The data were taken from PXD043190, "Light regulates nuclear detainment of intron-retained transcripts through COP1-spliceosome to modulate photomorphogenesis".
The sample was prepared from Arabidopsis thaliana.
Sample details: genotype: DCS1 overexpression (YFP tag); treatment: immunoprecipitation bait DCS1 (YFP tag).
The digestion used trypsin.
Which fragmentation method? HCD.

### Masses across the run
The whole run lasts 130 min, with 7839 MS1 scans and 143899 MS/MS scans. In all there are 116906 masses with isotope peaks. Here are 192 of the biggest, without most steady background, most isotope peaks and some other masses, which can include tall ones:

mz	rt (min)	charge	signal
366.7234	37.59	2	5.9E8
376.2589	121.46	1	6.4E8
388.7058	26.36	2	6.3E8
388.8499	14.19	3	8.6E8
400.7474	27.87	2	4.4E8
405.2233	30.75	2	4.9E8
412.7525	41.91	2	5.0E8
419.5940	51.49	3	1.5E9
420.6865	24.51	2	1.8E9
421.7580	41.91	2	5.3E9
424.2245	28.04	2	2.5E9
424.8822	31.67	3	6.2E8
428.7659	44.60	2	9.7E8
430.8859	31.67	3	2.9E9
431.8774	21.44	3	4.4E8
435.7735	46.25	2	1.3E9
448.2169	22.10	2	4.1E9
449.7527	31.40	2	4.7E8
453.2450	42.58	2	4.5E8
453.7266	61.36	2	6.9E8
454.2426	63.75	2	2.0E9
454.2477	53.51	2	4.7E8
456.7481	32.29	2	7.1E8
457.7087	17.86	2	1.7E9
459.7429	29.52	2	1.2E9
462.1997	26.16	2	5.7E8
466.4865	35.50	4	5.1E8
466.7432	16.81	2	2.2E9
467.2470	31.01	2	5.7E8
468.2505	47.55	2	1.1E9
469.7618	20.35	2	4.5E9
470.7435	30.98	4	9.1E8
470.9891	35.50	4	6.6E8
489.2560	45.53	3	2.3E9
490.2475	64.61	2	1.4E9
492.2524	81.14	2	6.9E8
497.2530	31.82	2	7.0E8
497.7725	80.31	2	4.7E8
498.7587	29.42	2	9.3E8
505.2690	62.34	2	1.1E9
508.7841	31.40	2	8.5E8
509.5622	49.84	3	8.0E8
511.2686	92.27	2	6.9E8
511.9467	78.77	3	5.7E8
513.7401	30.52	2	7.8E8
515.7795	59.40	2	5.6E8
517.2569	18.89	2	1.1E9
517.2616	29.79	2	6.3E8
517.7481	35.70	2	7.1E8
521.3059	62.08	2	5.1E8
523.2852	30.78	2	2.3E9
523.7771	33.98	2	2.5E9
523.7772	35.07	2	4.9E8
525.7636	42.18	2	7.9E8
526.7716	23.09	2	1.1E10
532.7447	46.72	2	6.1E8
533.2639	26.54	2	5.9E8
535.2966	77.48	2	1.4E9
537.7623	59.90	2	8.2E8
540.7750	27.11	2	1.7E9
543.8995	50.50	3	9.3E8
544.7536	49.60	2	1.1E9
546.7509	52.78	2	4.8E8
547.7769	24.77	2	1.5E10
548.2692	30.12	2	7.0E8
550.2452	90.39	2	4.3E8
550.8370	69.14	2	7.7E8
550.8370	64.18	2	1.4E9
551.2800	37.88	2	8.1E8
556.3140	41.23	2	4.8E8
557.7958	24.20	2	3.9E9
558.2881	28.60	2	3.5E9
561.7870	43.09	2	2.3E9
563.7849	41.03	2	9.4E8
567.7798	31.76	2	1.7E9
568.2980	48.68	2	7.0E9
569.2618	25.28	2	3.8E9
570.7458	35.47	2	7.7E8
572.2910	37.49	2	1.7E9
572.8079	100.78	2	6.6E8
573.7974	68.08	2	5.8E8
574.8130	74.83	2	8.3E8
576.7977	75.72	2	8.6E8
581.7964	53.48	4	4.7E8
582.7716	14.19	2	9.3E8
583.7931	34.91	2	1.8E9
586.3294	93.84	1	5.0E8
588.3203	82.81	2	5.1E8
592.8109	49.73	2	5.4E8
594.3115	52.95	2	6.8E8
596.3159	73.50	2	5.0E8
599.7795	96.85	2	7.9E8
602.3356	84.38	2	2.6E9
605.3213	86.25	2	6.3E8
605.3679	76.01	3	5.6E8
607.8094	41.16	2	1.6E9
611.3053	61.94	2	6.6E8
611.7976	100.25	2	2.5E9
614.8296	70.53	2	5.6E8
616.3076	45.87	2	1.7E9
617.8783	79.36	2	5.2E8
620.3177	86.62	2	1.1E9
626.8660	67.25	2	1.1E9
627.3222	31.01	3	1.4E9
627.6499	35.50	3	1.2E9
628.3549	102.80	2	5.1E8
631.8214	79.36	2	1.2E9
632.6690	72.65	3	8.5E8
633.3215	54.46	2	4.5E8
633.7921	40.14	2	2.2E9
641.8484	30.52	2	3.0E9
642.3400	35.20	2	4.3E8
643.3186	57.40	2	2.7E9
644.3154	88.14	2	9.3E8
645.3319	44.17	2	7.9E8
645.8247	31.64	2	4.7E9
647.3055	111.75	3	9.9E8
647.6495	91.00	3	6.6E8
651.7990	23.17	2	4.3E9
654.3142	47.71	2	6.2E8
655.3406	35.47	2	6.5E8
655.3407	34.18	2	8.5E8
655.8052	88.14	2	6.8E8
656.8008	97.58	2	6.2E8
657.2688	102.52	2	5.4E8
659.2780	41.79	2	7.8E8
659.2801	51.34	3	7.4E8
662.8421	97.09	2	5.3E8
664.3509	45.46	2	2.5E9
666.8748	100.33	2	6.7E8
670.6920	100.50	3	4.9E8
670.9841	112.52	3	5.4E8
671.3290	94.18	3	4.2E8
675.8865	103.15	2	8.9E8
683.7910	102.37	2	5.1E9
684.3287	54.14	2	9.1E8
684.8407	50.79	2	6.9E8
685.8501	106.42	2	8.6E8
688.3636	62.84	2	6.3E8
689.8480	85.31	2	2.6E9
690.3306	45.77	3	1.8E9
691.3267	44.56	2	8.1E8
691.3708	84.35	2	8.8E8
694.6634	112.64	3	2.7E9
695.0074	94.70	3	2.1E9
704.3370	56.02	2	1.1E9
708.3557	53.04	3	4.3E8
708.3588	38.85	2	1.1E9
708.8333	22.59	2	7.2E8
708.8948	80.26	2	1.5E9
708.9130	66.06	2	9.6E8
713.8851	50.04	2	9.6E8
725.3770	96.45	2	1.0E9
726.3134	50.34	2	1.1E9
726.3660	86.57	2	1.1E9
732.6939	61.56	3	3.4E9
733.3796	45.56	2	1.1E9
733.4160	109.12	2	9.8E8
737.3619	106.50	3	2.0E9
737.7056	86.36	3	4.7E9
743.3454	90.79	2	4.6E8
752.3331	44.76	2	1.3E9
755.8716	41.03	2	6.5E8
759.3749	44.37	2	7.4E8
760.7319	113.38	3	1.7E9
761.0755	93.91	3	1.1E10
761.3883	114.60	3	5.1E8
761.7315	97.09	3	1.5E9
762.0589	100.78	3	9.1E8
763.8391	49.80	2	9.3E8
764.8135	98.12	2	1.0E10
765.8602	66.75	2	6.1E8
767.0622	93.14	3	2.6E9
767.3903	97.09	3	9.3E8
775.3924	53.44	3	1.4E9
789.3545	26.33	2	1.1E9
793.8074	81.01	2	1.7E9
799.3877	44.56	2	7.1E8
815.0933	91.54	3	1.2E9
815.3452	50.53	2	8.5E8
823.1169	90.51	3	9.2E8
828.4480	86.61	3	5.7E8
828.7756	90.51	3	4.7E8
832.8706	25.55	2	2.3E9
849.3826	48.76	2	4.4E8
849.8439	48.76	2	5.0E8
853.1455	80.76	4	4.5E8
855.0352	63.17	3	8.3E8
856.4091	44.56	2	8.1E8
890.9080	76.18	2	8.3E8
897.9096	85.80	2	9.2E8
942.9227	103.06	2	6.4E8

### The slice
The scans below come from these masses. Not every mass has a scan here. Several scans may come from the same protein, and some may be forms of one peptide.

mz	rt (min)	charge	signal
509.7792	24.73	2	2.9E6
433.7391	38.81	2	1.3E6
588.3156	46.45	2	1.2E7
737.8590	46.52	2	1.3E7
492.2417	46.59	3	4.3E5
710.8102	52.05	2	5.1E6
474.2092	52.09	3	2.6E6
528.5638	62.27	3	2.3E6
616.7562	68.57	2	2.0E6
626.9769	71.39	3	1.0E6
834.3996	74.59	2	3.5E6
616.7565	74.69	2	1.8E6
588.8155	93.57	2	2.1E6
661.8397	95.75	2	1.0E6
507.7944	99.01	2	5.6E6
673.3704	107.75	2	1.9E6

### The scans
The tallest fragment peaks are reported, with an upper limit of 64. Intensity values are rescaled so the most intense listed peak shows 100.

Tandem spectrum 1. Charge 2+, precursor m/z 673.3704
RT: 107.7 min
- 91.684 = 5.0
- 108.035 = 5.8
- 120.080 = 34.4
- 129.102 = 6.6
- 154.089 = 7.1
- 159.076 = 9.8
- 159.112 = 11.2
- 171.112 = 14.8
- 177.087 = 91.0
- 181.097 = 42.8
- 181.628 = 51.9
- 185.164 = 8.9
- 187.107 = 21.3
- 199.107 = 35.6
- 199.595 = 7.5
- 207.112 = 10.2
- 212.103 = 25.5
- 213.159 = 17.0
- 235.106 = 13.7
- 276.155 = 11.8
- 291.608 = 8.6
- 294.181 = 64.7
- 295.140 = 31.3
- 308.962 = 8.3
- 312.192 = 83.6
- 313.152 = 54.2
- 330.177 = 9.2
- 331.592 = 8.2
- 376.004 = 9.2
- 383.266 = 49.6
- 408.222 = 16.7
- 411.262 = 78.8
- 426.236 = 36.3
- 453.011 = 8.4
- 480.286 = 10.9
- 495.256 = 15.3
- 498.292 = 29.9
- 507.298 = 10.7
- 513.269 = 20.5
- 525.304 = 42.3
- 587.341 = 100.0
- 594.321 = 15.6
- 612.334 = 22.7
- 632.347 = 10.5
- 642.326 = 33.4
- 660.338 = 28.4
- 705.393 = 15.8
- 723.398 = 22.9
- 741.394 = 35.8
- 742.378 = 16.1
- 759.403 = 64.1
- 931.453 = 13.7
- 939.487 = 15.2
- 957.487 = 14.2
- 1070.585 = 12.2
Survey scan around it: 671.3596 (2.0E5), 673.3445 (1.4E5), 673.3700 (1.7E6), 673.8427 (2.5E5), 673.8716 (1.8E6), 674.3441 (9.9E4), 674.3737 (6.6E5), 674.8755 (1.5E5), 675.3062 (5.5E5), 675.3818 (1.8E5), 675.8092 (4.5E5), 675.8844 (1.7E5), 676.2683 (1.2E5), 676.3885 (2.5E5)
Peaks accounted for: 177.09 y2 +SA | 276.16 y3 +V | 587.34 y6 +PTI | 235.11 b2 +FS | 660.34 b6 | 759.40 b7 +V | 957.49 b9 +PT | 1070.59 b10 +I | 159.08 y2-18 | 642.33 b6-18 | 741.39 b7-18 | 742.38 b7-17 | 939.49 b9-18 | 207.11 a2 | 294.18 internal PTI-18 | 295.14 internal PNT-18 | 312.19 internal PTI | 313.15 internal PNT | 411.26 internal TLVP | 426.24 internal PNTL | 498.29 internal PTIVS | 525.30 internal PNTLV | 120.08 Imm-F
Best match: FSPNTLVPTIVSA
Confidence: very strong

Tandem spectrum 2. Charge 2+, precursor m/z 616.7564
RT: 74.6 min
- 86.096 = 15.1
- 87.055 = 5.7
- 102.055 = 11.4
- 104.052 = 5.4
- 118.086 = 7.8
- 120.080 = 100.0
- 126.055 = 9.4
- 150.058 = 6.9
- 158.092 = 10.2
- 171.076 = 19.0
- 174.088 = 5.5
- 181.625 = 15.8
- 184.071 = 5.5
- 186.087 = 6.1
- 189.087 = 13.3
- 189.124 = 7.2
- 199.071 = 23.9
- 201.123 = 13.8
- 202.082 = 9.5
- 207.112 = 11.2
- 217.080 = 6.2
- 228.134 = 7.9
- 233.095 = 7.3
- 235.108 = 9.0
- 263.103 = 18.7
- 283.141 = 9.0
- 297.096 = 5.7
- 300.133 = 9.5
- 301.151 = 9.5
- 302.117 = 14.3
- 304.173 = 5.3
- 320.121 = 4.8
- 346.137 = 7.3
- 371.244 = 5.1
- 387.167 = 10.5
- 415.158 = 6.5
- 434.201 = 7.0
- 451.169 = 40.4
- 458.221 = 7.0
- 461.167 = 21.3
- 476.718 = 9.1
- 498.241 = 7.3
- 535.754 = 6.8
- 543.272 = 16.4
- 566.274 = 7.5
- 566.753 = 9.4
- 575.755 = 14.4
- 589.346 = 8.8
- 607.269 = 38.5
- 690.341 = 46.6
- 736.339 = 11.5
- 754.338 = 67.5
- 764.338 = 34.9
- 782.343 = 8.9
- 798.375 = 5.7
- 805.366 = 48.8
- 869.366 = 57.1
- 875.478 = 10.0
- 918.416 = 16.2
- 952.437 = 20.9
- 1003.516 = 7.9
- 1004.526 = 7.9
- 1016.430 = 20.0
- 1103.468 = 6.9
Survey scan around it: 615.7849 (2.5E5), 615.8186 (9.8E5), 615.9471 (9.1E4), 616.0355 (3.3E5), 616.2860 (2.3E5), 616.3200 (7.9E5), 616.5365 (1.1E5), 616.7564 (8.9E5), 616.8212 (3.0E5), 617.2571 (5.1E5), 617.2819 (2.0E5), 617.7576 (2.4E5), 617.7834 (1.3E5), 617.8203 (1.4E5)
Peaks accounted for: 150.06 y1 +M | 297.10 y2 +M(+15.99) | 451.17 y4 +PG | 607.27 y5 +R | 754.34 y6 +F | 869.37 y7 +D | 1016.43 y8 +F | 1103.47 y9 +S | 217.08 b2 +ES | 782.34 b6 | 233.10 y2-64 | 387.17 y4-64 | 543.27 y5-64 | 690.34 y6-64 | 805.37 y7-64 | 952.44 y8-64 | 199.07 b2-18 | 346.14 b3-18 | 461.17 b4-18 | 764.34 b6-18 | 918.42 b8-18 | 102.06 a1 | 189.09 a2 | 207.11 internal SF-28 | 235.11 internal SF | 263.10 internal FD | 302.12 internal PGM(+15.99) | 458.22 internal RPGM(+15.99) | 566.27 internal FDFR | 104.05 Imm-M | 120.08 Imm-F
Best match: ESFDFRPGM(+15.99)M
Confidence: strong

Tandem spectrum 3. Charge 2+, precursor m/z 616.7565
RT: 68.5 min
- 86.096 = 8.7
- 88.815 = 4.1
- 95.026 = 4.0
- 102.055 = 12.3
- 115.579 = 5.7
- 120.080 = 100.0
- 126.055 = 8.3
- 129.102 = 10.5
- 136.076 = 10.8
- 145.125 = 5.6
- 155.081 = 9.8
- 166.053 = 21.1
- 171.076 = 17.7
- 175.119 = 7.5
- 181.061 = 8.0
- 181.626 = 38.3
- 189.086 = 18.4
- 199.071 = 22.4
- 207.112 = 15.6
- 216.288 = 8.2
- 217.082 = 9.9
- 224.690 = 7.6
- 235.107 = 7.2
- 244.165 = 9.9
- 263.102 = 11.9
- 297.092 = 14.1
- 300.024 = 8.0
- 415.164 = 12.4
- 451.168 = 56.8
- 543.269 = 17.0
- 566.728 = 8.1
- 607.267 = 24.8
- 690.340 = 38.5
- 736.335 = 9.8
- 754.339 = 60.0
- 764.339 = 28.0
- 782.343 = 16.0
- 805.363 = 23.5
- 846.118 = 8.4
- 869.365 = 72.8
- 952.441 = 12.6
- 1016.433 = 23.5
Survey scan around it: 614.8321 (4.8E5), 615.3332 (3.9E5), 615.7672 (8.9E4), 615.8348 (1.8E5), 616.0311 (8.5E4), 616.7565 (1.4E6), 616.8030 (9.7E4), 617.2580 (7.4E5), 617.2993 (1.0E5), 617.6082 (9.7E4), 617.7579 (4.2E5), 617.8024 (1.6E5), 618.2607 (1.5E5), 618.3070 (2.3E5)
The same precursor as scan 2, but 6 min earlier. A modification may sit on another residue here, which would move the fragments between the two sites. Shared peaks include scan 2's b2, b6, y2, y4, y5, y6, y7 and y8.
Peaks accounted for: 166.05 y1 +M(+15.99) | 297.09 y2 +M | 451.17 y4 +PG | 607.27 y5 +R | 754.34 y6 +F | 869.37 y7 +D | 1016.43 y8 +F | 217.08 b2 +ES | 782.34 b6 | 543.27 y5-64 | 690.34 y6-64 | 805.36 y7-64 | 952.44 y8-64 | 199.07 b2-18 | 764.34 b6-18 | 102.06 a1 | 189.09 a2 | 155.08 internal PG | 207.11 internal SF-28 | 235.11 internal SF | 263.10 internal FD | 120.08 Imm-F
Best match: ESFDFRPGMM(+15.99)
Confidence: strong

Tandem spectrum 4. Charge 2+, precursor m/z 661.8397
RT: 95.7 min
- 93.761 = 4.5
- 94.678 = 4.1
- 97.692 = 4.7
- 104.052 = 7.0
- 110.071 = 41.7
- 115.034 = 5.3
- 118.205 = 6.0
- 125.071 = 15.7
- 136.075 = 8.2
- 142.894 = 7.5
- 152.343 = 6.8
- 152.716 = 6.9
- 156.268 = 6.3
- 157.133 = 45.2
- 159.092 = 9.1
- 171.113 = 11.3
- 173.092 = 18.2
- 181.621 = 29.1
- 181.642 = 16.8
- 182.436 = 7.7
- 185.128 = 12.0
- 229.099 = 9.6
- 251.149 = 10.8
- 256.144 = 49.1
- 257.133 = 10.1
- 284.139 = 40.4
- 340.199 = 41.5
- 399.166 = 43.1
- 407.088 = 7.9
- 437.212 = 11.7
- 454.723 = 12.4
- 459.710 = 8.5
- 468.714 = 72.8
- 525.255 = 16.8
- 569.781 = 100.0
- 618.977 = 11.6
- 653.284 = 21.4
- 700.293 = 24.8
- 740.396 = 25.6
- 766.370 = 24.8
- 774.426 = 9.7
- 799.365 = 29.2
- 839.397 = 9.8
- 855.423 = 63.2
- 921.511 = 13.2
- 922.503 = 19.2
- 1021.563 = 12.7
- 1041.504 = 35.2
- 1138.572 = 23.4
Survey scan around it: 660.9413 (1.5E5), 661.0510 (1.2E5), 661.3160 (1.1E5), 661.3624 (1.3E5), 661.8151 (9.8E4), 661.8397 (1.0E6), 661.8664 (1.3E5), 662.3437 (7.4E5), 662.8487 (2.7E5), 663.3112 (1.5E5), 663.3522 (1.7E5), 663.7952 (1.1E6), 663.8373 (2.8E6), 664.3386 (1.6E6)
Peaks accounted for: 340.20 y3 +HLA | 740.40 y7 | 855.42 y8 +D | 1041.50 y9 +W | 569.78 y10^2+ +P | 185.13 b2 +AL | 157.13 a2 | 399.17 internal PWD | 437.21 internal AEVH | 700.29 internal PWDTAE | 110.07 Imm-H | 159.09 Imm-W
Best match: ALPWDTAEVHLA
Confidence: strong

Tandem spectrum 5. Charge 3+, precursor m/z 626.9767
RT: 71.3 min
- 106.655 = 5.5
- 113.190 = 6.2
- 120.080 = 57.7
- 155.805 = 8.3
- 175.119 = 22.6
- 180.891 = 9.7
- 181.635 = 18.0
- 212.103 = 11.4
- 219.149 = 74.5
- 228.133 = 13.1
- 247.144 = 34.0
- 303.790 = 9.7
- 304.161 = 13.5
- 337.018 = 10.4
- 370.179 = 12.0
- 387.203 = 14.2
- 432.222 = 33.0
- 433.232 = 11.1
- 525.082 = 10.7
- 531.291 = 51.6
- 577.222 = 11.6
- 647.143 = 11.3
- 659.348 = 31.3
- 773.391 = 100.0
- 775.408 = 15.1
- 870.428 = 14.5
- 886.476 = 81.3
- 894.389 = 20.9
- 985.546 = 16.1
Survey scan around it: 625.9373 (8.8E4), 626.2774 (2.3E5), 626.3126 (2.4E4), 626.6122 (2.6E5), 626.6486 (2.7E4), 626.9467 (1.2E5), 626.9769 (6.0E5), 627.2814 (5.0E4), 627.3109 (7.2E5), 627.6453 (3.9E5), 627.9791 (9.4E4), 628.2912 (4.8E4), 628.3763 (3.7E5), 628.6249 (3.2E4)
Peaks accounted for: 175.12 y1 +R | 304.16 y2 +E | 432.22 y3 +Q | 531.29 y4 +V | 659.35 y5 +Q | 773.39 y6 +N | 387.20 y6^2+ | 886.48 y7 +L | 985.55 y8 +V | 247.14 b2 +FV | 894.39 b9 | 219.15 a2 | 228.13 internal LN | 120.08 Imm-F
Best match: FVASASDSEVLNQVQER
Confidence: very strong

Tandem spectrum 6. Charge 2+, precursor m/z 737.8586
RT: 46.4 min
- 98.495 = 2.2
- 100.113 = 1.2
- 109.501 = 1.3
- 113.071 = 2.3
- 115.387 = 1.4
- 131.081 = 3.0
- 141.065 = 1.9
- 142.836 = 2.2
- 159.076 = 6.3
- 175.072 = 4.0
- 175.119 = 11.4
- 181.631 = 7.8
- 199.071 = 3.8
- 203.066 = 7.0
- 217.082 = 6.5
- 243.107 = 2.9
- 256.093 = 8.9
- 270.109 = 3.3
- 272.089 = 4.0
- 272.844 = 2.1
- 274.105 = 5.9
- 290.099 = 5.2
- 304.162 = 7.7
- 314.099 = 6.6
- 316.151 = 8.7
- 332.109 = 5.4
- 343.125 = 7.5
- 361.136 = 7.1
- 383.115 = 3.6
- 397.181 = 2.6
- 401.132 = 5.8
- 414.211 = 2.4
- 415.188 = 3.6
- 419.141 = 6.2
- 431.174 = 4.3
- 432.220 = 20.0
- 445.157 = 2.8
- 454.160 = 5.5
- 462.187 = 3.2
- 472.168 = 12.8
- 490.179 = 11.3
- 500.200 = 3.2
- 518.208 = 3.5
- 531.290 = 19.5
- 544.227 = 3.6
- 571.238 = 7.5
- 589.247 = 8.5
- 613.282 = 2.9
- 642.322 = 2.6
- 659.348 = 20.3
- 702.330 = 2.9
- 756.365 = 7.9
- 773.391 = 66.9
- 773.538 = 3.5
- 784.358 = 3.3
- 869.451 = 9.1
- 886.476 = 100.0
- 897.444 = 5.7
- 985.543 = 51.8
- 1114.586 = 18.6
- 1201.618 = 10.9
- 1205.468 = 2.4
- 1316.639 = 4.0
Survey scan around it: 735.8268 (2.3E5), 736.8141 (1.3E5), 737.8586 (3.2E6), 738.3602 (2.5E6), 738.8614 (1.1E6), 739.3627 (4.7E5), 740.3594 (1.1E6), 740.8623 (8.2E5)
Relative to scan 5, this peptide measures about 404.21 Da lighter. Recurring here: that scan's y1, y2, y3, y4, y5, y6, y7 and y8. Shifted by that mass: that scan's b9 to 490.18 (b5 here).
Peaks accounted for: 175.12 y1 +R | 304.16 y2 +E | 432.22 y3 +Q | 531.29 y4 +V | 659.35 y5 +Q | 773.39 y6 +N | 886.48 y7 +L | 985.54 y8 +V | 1114.59 y9 +E | 1201.62 y10 +S | 1316.64 y11 +D | 159.08 b2 +AS | 274.11 b3 +D | 361.14 b4 +S | 490.18 b5 +E | 589.25 b6 +V | 702.33 b7 +L | 414.21 y3-18 | 642.32 y5-17 | 756.37 y6-17 | 869.45 y7-17 | 141.07 b2-18 | 256.09 b3-18 | 343.13 b4-18 | 472.17 b5-18 | 571.24 b6-18 | 131.08 a2 | 462.19 a5 | 175.07 internal SD-28 | 199.07 internal SE-18 | 203.07 internal SD | 217.08 internal SE | 243.11 internal NQ | 272.09 internal SDS-18 | 290.10 internal SDS | 314.10 internal DSE-18 | 316.15 internal SEV | 332.11 internal DSE | 419.14 internal SDSE | 431.17 internal DSEV
Best match: ASDSEVLNQVQER
Confidence: very strong

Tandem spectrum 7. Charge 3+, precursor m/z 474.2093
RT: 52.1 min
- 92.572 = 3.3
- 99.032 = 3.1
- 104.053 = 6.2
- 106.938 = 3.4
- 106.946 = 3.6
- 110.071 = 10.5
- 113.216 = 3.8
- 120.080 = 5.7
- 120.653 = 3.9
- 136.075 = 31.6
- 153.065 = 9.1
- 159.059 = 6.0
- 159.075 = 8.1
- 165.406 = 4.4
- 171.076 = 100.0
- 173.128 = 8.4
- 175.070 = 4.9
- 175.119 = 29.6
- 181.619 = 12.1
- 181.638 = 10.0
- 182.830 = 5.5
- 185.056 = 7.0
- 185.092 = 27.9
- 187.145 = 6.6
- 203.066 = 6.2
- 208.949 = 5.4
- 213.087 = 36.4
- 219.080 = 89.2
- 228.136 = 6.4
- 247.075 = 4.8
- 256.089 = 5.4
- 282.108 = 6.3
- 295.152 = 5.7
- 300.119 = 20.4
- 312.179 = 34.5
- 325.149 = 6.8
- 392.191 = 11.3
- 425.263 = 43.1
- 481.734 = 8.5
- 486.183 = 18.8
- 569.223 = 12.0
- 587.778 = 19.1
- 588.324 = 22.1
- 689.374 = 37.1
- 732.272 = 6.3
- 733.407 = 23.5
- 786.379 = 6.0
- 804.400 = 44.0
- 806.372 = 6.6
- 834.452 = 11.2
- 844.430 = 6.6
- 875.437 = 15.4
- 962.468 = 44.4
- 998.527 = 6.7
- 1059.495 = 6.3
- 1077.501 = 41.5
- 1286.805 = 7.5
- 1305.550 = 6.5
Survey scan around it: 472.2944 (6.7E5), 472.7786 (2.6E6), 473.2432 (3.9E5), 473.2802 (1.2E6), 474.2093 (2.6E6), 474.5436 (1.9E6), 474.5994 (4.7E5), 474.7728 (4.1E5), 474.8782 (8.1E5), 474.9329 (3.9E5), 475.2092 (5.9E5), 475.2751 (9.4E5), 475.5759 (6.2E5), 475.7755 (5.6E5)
Peaks accounted for: 175.12 y1 +R | 312.18 y2 +H | 425.26 y3 +L | 588.32 y4 +Y | 689.37 y5 +T | 804.40 y6 +D | 875.44 y7 +A | 962.47 y8 +S | 481.73 y8^2+ | 1077.50 y9 +D | 587.78 y10^2+ +P | 392.19 y10^3+ | 247.08 b2 +DM | 295.15 y2-17 | 1059.50 y9-18 | 219.08 a2 | 159.08 internal SA | 175.07 internal DS-28 | 185.06 internal DS-18 | 185.09 internal PD-28 | 203.07 internal DS | 213.09 internal PD | 282.11 internal PDS-18 | 300.12 internal PDS | 486.18 internal PDSAD | 104.05 Imm-M | 110.07 Imm-H | 136.08 Imm-Y
Best match: DMPDSADTYLHR
Confidence: very strong

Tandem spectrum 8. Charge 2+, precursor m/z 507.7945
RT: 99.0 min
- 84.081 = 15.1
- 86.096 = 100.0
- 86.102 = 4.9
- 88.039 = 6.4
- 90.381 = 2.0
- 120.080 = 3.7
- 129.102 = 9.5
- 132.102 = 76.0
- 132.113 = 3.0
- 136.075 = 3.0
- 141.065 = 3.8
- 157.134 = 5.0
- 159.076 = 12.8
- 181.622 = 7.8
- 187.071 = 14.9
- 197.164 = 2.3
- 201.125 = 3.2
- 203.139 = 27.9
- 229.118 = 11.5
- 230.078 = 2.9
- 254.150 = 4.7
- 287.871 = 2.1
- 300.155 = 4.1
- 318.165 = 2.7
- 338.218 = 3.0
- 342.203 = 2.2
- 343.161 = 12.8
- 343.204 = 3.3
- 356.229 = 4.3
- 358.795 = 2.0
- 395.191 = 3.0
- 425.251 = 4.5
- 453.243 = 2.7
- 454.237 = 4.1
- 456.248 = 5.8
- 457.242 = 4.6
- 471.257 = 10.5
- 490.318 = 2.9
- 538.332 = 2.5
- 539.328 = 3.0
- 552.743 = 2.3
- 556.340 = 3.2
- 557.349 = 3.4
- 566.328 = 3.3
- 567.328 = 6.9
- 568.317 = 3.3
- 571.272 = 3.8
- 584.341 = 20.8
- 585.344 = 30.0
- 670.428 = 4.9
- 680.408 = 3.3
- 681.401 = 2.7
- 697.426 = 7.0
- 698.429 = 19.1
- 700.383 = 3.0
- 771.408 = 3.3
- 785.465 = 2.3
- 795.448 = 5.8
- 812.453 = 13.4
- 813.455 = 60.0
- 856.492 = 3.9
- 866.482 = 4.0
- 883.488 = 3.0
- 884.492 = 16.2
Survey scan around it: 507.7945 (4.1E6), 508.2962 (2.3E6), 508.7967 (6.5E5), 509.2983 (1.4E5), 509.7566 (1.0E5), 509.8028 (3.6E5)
Peaks accounted for: 132.10 y1 +L | 203.14 y2 +A | 318.17 y3 +D | 356.23 b3 +KLN | 471.26 b4 +D | 584.34 b5 +L | 697.43 b6 +L | 812.45 b7 +D | 883.49 b8 +A | 300.16 y3-18 | 338.22 b3-18 | 453.24 b4-18 | 566.33 b5-18 | 159.08 internal DA-28 | 187.07 internal DA | 201.13 internal DL-28 | 229.12 internal DL | 230.08 internal ND | 342.20 internal DLL | 343.16 internal LND | 456.25 internal LNDL | 84.08 Imm-K-17 | 86.10 Imm-L/I | 88.04 Imm-D
Best match: KLNDLLDAL
Confidence: very strong

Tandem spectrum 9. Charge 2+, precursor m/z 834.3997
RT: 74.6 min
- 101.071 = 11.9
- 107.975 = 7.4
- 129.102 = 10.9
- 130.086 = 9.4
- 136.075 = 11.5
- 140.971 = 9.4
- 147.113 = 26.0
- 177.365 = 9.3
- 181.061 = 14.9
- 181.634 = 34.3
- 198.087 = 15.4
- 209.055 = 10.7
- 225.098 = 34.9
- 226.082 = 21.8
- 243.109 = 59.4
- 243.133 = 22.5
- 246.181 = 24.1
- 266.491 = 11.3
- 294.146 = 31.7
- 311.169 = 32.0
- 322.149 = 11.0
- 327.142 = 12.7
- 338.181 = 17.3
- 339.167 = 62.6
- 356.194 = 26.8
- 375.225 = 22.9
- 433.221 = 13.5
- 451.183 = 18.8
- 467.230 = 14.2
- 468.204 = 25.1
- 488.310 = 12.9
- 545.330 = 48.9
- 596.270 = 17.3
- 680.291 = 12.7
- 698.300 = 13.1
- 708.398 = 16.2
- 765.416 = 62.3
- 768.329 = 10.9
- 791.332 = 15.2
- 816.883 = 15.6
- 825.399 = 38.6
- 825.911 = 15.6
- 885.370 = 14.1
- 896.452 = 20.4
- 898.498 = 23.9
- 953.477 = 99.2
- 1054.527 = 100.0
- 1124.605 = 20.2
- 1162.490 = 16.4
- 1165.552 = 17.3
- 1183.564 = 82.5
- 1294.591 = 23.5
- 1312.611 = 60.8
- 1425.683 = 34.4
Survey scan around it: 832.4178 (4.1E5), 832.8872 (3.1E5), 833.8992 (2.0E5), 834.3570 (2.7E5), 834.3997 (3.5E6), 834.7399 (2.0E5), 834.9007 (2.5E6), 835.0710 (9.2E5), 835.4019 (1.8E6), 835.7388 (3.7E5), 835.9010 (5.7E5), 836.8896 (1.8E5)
Peaks accounted for: 147.11 y1 +K | 246.18 y2 +V | 375.23 y3 +E | 488.31 y4 +L | 545.33 y5 +G | 708.40 y6 +Y | 765.42 y7 +G | 896.45 y8 +M | 953.48 y9 +G | 1054.53 y10 +T | 1183.56 y11 +E | 1312.61 y12 +E | 1425.68 y13 +L | 243.11 b2 +QN | 356.19 b3 +L | 129.10 y1-18 | 130.09 y1-17 | 1165.55 y11-18 | 1294.59 y12-18 | 225.10 b2-18 | 226.08 b2-17 | 338.18 b3-18 | 339.17 b3-17 | 467.23 b4-18 | 468.20 b4-17 | 596.27 b5-18 | 698.30 b6-17 | 885.37 b8-18 | 1162.49 b11-18 | 101.07 a1 | 825.40 prec-18^2+ | 243.13 internal LE | 136.08 Imm-Y
Best match: QNLEETGMGYGLEVK
Confidence: very strong

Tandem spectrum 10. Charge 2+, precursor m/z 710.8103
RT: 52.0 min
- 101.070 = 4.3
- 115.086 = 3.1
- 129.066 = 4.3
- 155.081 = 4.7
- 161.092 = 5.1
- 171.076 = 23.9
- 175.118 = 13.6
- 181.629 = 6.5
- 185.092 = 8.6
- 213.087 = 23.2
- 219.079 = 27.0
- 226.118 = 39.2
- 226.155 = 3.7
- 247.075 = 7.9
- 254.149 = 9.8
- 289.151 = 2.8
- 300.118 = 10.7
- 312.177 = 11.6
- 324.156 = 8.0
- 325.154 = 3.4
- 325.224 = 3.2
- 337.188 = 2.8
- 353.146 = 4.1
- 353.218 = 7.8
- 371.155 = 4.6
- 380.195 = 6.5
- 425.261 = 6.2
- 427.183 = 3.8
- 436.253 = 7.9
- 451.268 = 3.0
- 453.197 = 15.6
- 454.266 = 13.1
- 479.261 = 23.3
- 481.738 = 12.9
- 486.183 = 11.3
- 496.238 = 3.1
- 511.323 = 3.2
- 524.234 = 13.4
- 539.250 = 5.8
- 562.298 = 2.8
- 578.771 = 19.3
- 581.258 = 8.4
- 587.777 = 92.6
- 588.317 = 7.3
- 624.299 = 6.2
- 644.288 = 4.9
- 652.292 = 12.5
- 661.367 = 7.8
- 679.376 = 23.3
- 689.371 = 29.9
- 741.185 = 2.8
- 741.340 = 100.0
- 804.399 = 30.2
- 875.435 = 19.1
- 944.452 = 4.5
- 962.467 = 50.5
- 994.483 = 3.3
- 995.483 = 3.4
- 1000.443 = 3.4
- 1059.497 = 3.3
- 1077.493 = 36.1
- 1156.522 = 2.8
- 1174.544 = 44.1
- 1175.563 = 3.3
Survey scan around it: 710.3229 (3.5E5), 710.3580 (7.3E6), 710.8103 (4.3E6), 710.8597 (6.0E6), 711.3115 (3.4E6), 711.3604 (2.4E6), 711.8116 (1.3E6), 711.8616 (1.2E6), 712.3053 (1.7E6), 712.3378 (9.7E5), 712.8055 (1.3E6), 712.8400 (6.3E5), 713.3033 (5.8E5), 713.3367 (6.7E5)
The same neutral mass as scan 7, at another charge and at about the same time. The peaks in common include scan 7's y3, y5, y6, y7, y8, y8^2+, y9 and y10^2+.
Peaks accounted for: 175.12 y1 +R | 312.18 y2 +H | 425.26 y3 +L | 689.37 y5 +TY | 804.40 y6 +D | 875.44 y7 +A | 962.47 y8 +S | 481.74 y8^2+ | 1077.49 y9 +D | 539.25 y9^2+ | 1174.54 y10 +P | 587.78 y10^2+ | 247.08 b2 +DM | 944.45 y8-18 | 578.77 y10-18^2+ | 644.29 y11-18^2+ | 219.08 a2 | 185.09 internal PD-28 | 213.09 internal PD | 300.12 internal PDS | 371.16 internal PDSA | 486.18 internal PDSAD
Best match: DMPDSADTYLHR
Confidence: very strong

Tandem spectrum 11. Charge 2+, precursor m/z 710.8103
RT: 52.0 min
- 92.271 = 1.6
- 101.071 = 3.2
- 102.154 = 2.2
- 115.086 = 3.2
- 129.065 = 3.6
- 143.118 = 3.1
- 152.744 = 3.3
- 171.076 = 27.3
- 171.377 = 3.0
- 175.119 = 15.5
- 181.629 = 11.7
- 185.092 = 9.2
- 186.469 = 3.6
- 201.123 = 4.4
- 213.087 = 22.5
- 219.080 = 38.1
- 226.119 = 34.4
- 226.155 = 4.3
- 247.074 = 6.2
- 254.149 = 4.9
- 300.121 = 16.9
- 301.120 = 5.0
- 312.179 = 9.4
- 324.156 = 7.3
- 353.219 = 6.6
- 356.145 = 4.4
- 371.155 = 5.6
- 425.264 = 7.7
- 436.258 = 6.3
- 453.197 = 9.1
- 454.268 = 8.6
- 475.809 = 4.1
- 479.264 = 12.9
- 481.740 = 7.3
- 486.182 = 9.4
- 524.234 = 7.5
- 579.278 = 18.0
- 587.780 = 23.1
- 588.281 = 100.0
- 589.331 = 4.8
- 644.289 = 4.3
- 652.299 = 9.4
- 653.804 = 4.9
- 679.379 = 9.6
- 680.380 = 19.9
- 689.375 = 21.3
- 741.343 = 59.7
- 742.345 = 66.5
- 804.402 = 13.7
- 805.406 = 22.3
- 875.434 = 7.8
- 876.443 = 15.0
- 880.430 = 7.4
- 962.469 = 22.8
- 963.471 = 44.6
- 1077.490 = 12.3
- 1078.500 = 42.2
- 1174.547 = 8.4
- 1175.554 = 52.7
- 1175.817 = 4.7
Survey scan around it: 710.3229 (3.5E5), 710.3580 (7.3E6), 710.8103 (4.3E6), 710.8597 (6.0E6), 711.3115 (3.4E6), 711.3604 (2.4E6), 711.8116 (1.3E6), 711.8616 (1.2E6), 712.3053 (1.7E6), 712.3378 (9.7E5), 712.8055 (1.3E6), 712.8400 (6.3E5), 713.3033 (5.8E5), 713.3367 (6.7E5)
The same precursor as scan 10 and at about the same time. Recurring here: scan 10's y5, y6, y7, y8, y8^2+, y9, y10 and y10^2+.
Peaks accounted for: 175.12 y1 +R | 312.18 y2 +H | 425.26 y3 +L | 689.38 y5 +TY | 804.40 y6 +D | 875.43 y7 +A | 962.47 y8 +S | 481.74 y8^2+ | 1077.49 y9 +D | 1174.55 y10 +P | 587.78 y10^2+ | 247.07 b2 +DM | 644.29 y11-18^2+ | 219.08 a2 | 300.12 internal PDS | 371.16 internal PDSA | 486.18 internal PDSAD
Best match: DMPDSADTYLHR
Confidence: very strong

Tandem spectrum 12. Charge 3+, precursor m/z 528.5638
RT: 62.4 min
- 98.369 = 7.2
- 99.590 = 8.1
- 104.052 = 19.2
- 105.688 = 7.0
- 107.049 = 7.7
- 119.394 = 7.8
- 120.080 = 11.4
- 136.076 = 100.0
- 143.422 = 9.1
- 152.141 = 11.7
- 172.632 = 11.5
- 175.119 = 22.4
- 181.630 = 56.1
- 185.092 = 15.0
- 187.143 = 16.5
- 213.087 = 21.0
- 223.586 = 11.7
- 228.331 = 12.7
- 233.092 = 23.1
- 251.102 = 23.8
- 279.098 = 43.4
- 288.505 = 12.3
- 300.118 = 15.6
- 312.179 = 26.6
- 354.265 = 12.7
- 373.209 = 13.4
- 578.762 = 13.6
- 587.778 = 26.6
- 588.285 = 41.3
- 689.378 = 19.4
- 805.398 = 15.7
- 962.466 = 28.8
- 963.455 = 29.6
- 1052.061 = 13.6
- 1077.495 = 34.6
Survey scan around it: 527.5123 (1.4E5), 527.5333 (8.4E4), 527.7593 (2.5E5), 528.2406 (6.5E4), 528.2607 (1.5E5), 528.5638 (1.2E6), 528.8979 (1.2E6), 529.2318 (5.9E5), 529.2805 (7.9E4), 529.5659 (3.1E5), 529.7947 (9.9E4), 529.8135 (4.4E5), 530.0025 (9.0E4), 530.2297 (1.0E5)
Against scan 7, the neutral mass is about 163.06 Da heavier. Shared peaks include scan 7's y1, y2, y5, y8, y9 and y10^2+.
Peaks accounted for: 175.12 y1 +R | 312.18 y2 +H | 689.38 y5 +TYL | 962.47 y8 +SAD | 1077.50 y9 +D | 587.78 y10^2+ +P | 279.10 b2 +YD | 251.10 a2 | 185.09 internal PD-28 | 213.09 internal PD | 300.12 internal PDS | 104.05 Imm-M | 136.08 Imm-Y
Best match: YDMPDSADTYLHR
Confidence: very strong

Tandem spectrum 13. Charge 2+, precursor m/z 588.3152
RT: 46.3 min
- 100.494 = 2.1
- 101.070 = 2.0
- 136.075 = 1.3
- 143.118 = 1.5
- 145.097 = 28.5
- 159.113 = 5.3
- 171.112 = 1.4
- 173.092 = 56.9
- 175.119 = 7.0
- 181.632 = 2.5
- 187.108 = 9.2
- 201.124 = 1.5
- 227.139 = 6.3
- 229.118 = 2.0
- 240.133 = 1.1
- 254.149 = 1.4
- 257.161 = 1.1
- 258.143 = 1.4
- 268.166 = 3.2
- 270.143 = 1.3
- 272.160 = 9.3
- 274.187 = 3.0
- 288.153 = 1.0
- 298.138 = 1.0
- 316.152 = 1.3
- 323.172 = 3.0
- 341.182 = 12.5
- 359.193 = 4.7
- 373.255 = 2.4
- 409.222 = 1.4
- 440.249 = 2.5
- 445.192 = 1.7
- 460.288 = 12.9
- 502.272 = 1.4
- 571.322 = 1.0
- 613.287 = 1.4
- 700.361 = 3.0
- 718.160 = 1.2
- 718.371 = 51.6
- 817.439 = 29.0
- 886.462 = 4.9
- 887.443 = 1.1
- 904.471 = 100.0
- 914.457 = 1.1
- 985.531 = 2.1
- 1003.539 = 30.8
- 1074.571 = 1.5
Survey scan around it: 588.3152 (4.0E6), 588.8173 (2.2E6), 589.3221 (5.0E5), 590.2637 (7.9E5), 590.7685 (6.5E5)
Peaks accounted for: 175.12 y1 +R | 274.19 y2 +V | 373.26 y3 +V | 460.29 y4 +S | 718.37 y6 +EE | 817.44 y7 +V | 409.22 y7^2+ | 904.47 y8 +S | 1003.54 y9 +V | 502.27 y9^2+ | 1074.57 y10 +A | 173.09 b2 +TA | 272.16 b3 +V | 359.19 b4 +S | 257.16 y2-17 | 571.32 y5-18 | 700.36 y6-18 | 886.46 y8-18 | 887.44 y8-17 | 985.53 y9-18 | 254.15 b3-18 | 341.18 b4-18 | 440.25 b5-18 | 145.10 a2 | 143.12 internal AV-28 | 159.11 internal VS-28 | 171.11 internal AV | 187.11 internal VS | 201.12 internal VE-28 | 229.12 internal VE | 240.13 internal AVS-18 | 258.14 internal AVS | 298.14 internal SVE-18 | 316.15 internal SVE | 445.19 internal SVEE
Best match: TAVSVEESVVR
Confidence: very strong

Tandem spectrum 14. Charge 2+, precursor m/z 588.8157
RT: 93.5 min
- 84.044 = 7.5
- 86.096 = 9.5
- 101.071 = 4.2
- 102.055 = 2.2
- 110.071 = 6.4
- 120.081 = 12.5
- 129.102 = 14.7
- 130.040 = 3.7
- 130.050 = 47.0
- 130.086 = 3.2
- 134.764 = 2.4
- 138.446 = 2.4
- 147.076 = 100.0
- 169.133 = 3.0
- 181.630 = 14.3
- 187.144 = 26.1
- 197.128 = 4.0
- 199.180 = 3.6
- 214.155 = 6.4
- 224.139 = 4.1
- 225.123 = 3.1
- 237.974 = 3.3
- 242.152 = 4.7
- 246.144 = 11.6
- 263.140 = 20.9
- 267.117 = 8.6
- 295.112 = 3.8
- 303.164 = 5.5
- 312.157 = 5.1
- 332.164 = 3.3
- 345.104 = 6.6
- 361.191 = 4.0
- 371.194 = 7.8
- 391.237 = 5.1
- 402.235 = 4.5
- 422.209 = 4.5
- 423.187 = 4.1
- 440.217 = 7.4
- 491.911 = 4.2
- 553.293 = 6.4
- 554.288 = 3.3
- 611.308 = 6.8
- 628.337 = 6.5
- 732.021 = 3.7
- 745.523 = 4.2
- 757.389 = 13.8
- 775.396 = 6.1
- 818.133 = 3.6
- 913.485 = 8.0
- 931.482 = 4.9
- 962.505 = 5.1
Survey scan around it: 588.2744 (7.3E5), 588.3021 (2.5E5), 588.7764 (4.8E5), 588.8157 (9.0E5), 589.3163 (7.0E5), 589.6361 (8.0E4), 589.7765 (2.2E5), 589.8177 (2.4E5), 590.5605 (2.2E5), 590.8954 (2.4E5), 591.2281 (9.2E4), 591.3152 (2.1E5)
Peaks accounted for: 147.08 y1 +Q | 246.14 y2 +V | 303.16 y3 +G | 402.24 y4 +V | 242.15 b2 +QL | 371.19 b3 +E | 628.34 b6 +SIG | 775.40 b7 +F | 931.48 b9 +VG | 130.05 y1-17 | 224.14 b2-18 | 225.12 b2-17 | 440.22 b4-18 | 553.29 b5-18 | 554.29 b5-17 | 611.31 b6-17 | 757.39 b7-18 | 913.49 b9-18 | 101.07 a1 | 214.16 a2 | 84.04 Imm-E-18 | 86.10 Imm-L/I | 102.06 Imm-E | 120.08 Imm-F
Best match: QLESIGFVGVQ
Confidence: very strong

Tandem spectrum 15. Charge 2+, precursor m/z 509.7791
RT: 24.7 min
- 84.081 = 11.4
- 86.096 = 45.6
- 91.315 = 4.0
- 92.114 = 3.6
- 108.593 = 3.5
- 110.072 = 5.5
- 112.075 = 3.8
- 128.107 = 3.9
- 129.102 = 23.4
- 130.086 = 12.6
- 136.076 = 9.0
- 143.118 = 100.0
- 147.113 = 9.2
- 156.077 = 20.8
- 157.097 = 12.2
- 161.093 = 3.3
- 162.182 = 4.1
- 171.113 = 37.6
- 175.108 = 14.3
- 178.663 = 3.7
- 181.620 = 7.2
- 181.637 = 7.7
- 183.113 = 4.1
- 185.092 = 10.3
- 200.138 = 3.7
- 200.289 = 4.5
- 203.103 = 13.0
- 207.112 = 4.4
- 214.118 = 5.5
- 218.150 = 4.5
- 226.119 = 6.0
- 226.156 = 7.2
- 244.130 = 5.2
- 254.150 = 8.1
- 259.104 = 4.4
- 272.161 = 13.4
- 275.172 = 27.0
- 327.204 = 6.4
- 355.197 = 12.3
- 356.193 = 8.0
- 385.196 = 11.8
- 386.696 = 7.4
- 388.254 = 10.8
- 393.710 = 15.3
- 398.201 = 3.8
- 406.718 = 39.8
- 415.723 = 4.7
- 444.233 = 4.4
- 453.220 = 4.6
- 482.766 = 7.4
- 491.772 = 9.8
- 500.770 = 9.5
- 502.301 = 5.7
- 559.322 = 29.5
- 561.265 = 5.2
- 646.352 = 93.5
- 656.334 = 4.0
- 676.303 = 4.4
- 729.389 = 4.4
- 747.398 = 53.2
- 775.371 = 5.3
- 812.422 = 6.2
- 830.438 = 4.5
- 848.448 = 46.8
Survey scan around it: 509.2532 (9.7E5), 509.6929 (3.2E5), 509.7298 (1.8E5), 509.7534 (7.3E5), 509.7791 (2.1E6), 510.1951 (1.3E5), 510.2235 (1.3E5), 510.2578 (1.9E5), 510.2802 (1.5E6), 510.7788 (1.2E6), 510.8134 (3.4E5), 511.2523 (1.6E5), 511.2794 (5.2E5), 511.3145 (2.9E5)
Peaks accounted for: 147.11 y1 +K | 218.15 y2 +A | 275.17 y3 +G | 388.25 y4 +I | 502.30 y5 +N | 559.32 y6 +G | 646.35 y7 +S | 747.40 y8 +T | 848.45 y9 +T | 171.11 b2 +GL | 272.16 b3 +T | 129.10 y1-18 | 130.09 y1-17 | 200.14 y2-18 | 729.39 y8-18 | 830.44 y9-18 | 415.72 y9-18^2+ | 254.15 b3-18 | 355.20 b4-18 | 143.12 a2 | 500.77 prec-18^2+ | 175.11 internal TT-28 | 185.09 internal TT-18 | 203.10 internal TT | 259.10 internal SGN | 356.19 internal NIGA | 84.08 Imm-K-17 | 86.10 Imm-L/I
Best match: GLTTSGNIGAK
Confidence: very strong

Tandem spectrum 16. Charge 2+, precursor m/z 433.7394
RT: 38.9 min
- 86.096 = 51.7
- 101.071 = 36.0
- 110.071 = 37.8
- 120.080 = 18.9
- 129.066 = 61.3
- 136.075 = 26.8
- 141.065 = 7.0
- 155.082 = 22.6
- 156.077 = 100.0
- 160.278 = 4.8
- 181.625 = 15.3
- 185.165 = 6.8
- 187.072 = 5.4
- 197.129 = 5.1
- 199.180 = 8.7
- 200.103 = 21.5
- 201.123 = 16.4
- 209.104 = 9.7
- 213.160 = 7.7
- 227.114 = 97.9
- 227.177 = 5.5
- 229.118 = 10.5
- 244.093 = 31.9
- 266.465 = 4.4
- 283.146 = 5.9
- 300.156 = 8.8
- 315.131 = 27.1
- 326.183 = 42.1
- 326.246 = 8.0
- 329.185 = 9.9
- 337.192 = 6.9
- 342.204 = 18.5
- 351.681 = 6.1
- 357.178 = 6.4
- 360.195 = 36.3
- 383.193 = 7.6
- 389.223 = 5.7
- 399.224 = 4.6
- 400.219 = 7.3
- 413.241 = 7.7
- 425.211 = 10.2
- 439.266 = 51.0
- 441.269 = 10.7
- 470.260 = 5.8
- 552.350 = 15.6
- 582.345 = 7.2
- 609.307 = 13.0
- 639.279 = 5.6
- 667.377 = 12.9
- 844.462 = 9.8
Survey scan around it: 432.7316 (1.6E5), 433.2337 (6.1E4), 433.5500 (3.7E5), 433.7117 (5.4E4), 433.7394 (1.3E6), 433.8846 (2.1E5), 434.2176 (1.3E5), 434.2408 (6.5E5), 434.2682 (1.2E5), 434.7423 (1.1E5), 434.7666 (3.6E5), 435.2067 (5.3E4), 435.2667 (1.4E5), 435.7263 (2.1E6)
Peaks accounted for: 156.08 y1 +H | 227.11 y2 +A | 326.18 y3 +V | 439.27 y4 +I | 552.35 y5 +I | 667.38 y6 +D | 129.07 b2 +AG | 200.10 b3 +A | 315.13 b4 +D | 209.10 y2-18 | 101.07 a2 | 185.17 internal IV-28 | 187.07 internal AD | 199.18 internal II-28 | 201.12 internal DI-28 | 213.16 internal IV | 227.18 internal II | 229.12 internal DI | 244.09 internal GAD | 300.16 internal ADI | 326.25 internal IIV | 342.20 internal DII | 357.18 internal GADI | 413.24 internal ADII | 441.27 internal DIIV | 86.10 Imm-L/I | 110.07 Imm-H
Best match: AGADIIVAH
Confidence: very strong

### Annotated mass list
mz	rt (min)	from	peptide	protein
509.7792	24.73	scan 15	GLTTSGNIGAK	AT5G66420 protein (Q9FJZ7)
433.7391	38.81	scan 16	AGADIIVAH	AT5G66420 protein (Q9FJZ7)
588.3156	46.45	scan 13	TAVSVEESVVR	AT5G66420 protein (Q9FJZ7)
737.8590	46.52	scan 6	ASDSEVLNQVQER	RH56 (or a close relative)
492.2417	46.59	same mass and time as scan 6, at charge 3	ASDSEVLNQVQER	RH56 (or a close relative)
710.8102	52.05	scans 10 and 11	DMPDSADTYLHR	RH56 (or a close relative)
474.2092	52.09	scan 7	DMPDSADTYLHR	RH56 (or a close relative)
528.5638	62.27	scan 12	YDMPDSADTYLHR	RH56 (or a close relative)
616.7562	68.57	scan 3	ESFDFRPGMM(+15.99)	SAM1
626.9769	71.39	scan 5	FVASASDSEVLNQVQER	RH56 (or a close relative)
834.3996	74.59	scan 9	QNLEETGMGYGLEVK	AT5G66420 protein (Q9FJZ7)
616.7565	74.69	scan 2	ESFDFRPGM(+15.99)M	SAM1
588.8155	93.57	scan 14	QLESIGFVGVQ	AT5G66420 protein (Q9FJZ7)
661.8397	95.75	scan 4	ALPWDTAEVHLA	hypothetical protein (A0A7G2DPA7)
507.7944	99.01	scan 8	KLNDLLDAL	RH56 (or a close relative)
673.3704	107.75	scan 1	FSPNTLVPTIVSA	RACK1C (or a close relative)

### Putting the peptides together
- Scans 5, 6, 7, 8, 10, 11 and 12: 5 peptides of DEAD-box ATP-dependent RNA helicase 56 (RH56, Q9LFN6). These scans cover residues 278-286, 363-375 and 391-407 of its 427 residues. Each could also come from a close relative.
- Scans 9, 13, 14, 15 and 16: 5 peptides of AT5G66420 protein (At5g66420, Q9FJZ7). These scans cover residues 585-595, 609-623, 651-659 and 661-682 of its 754 residues.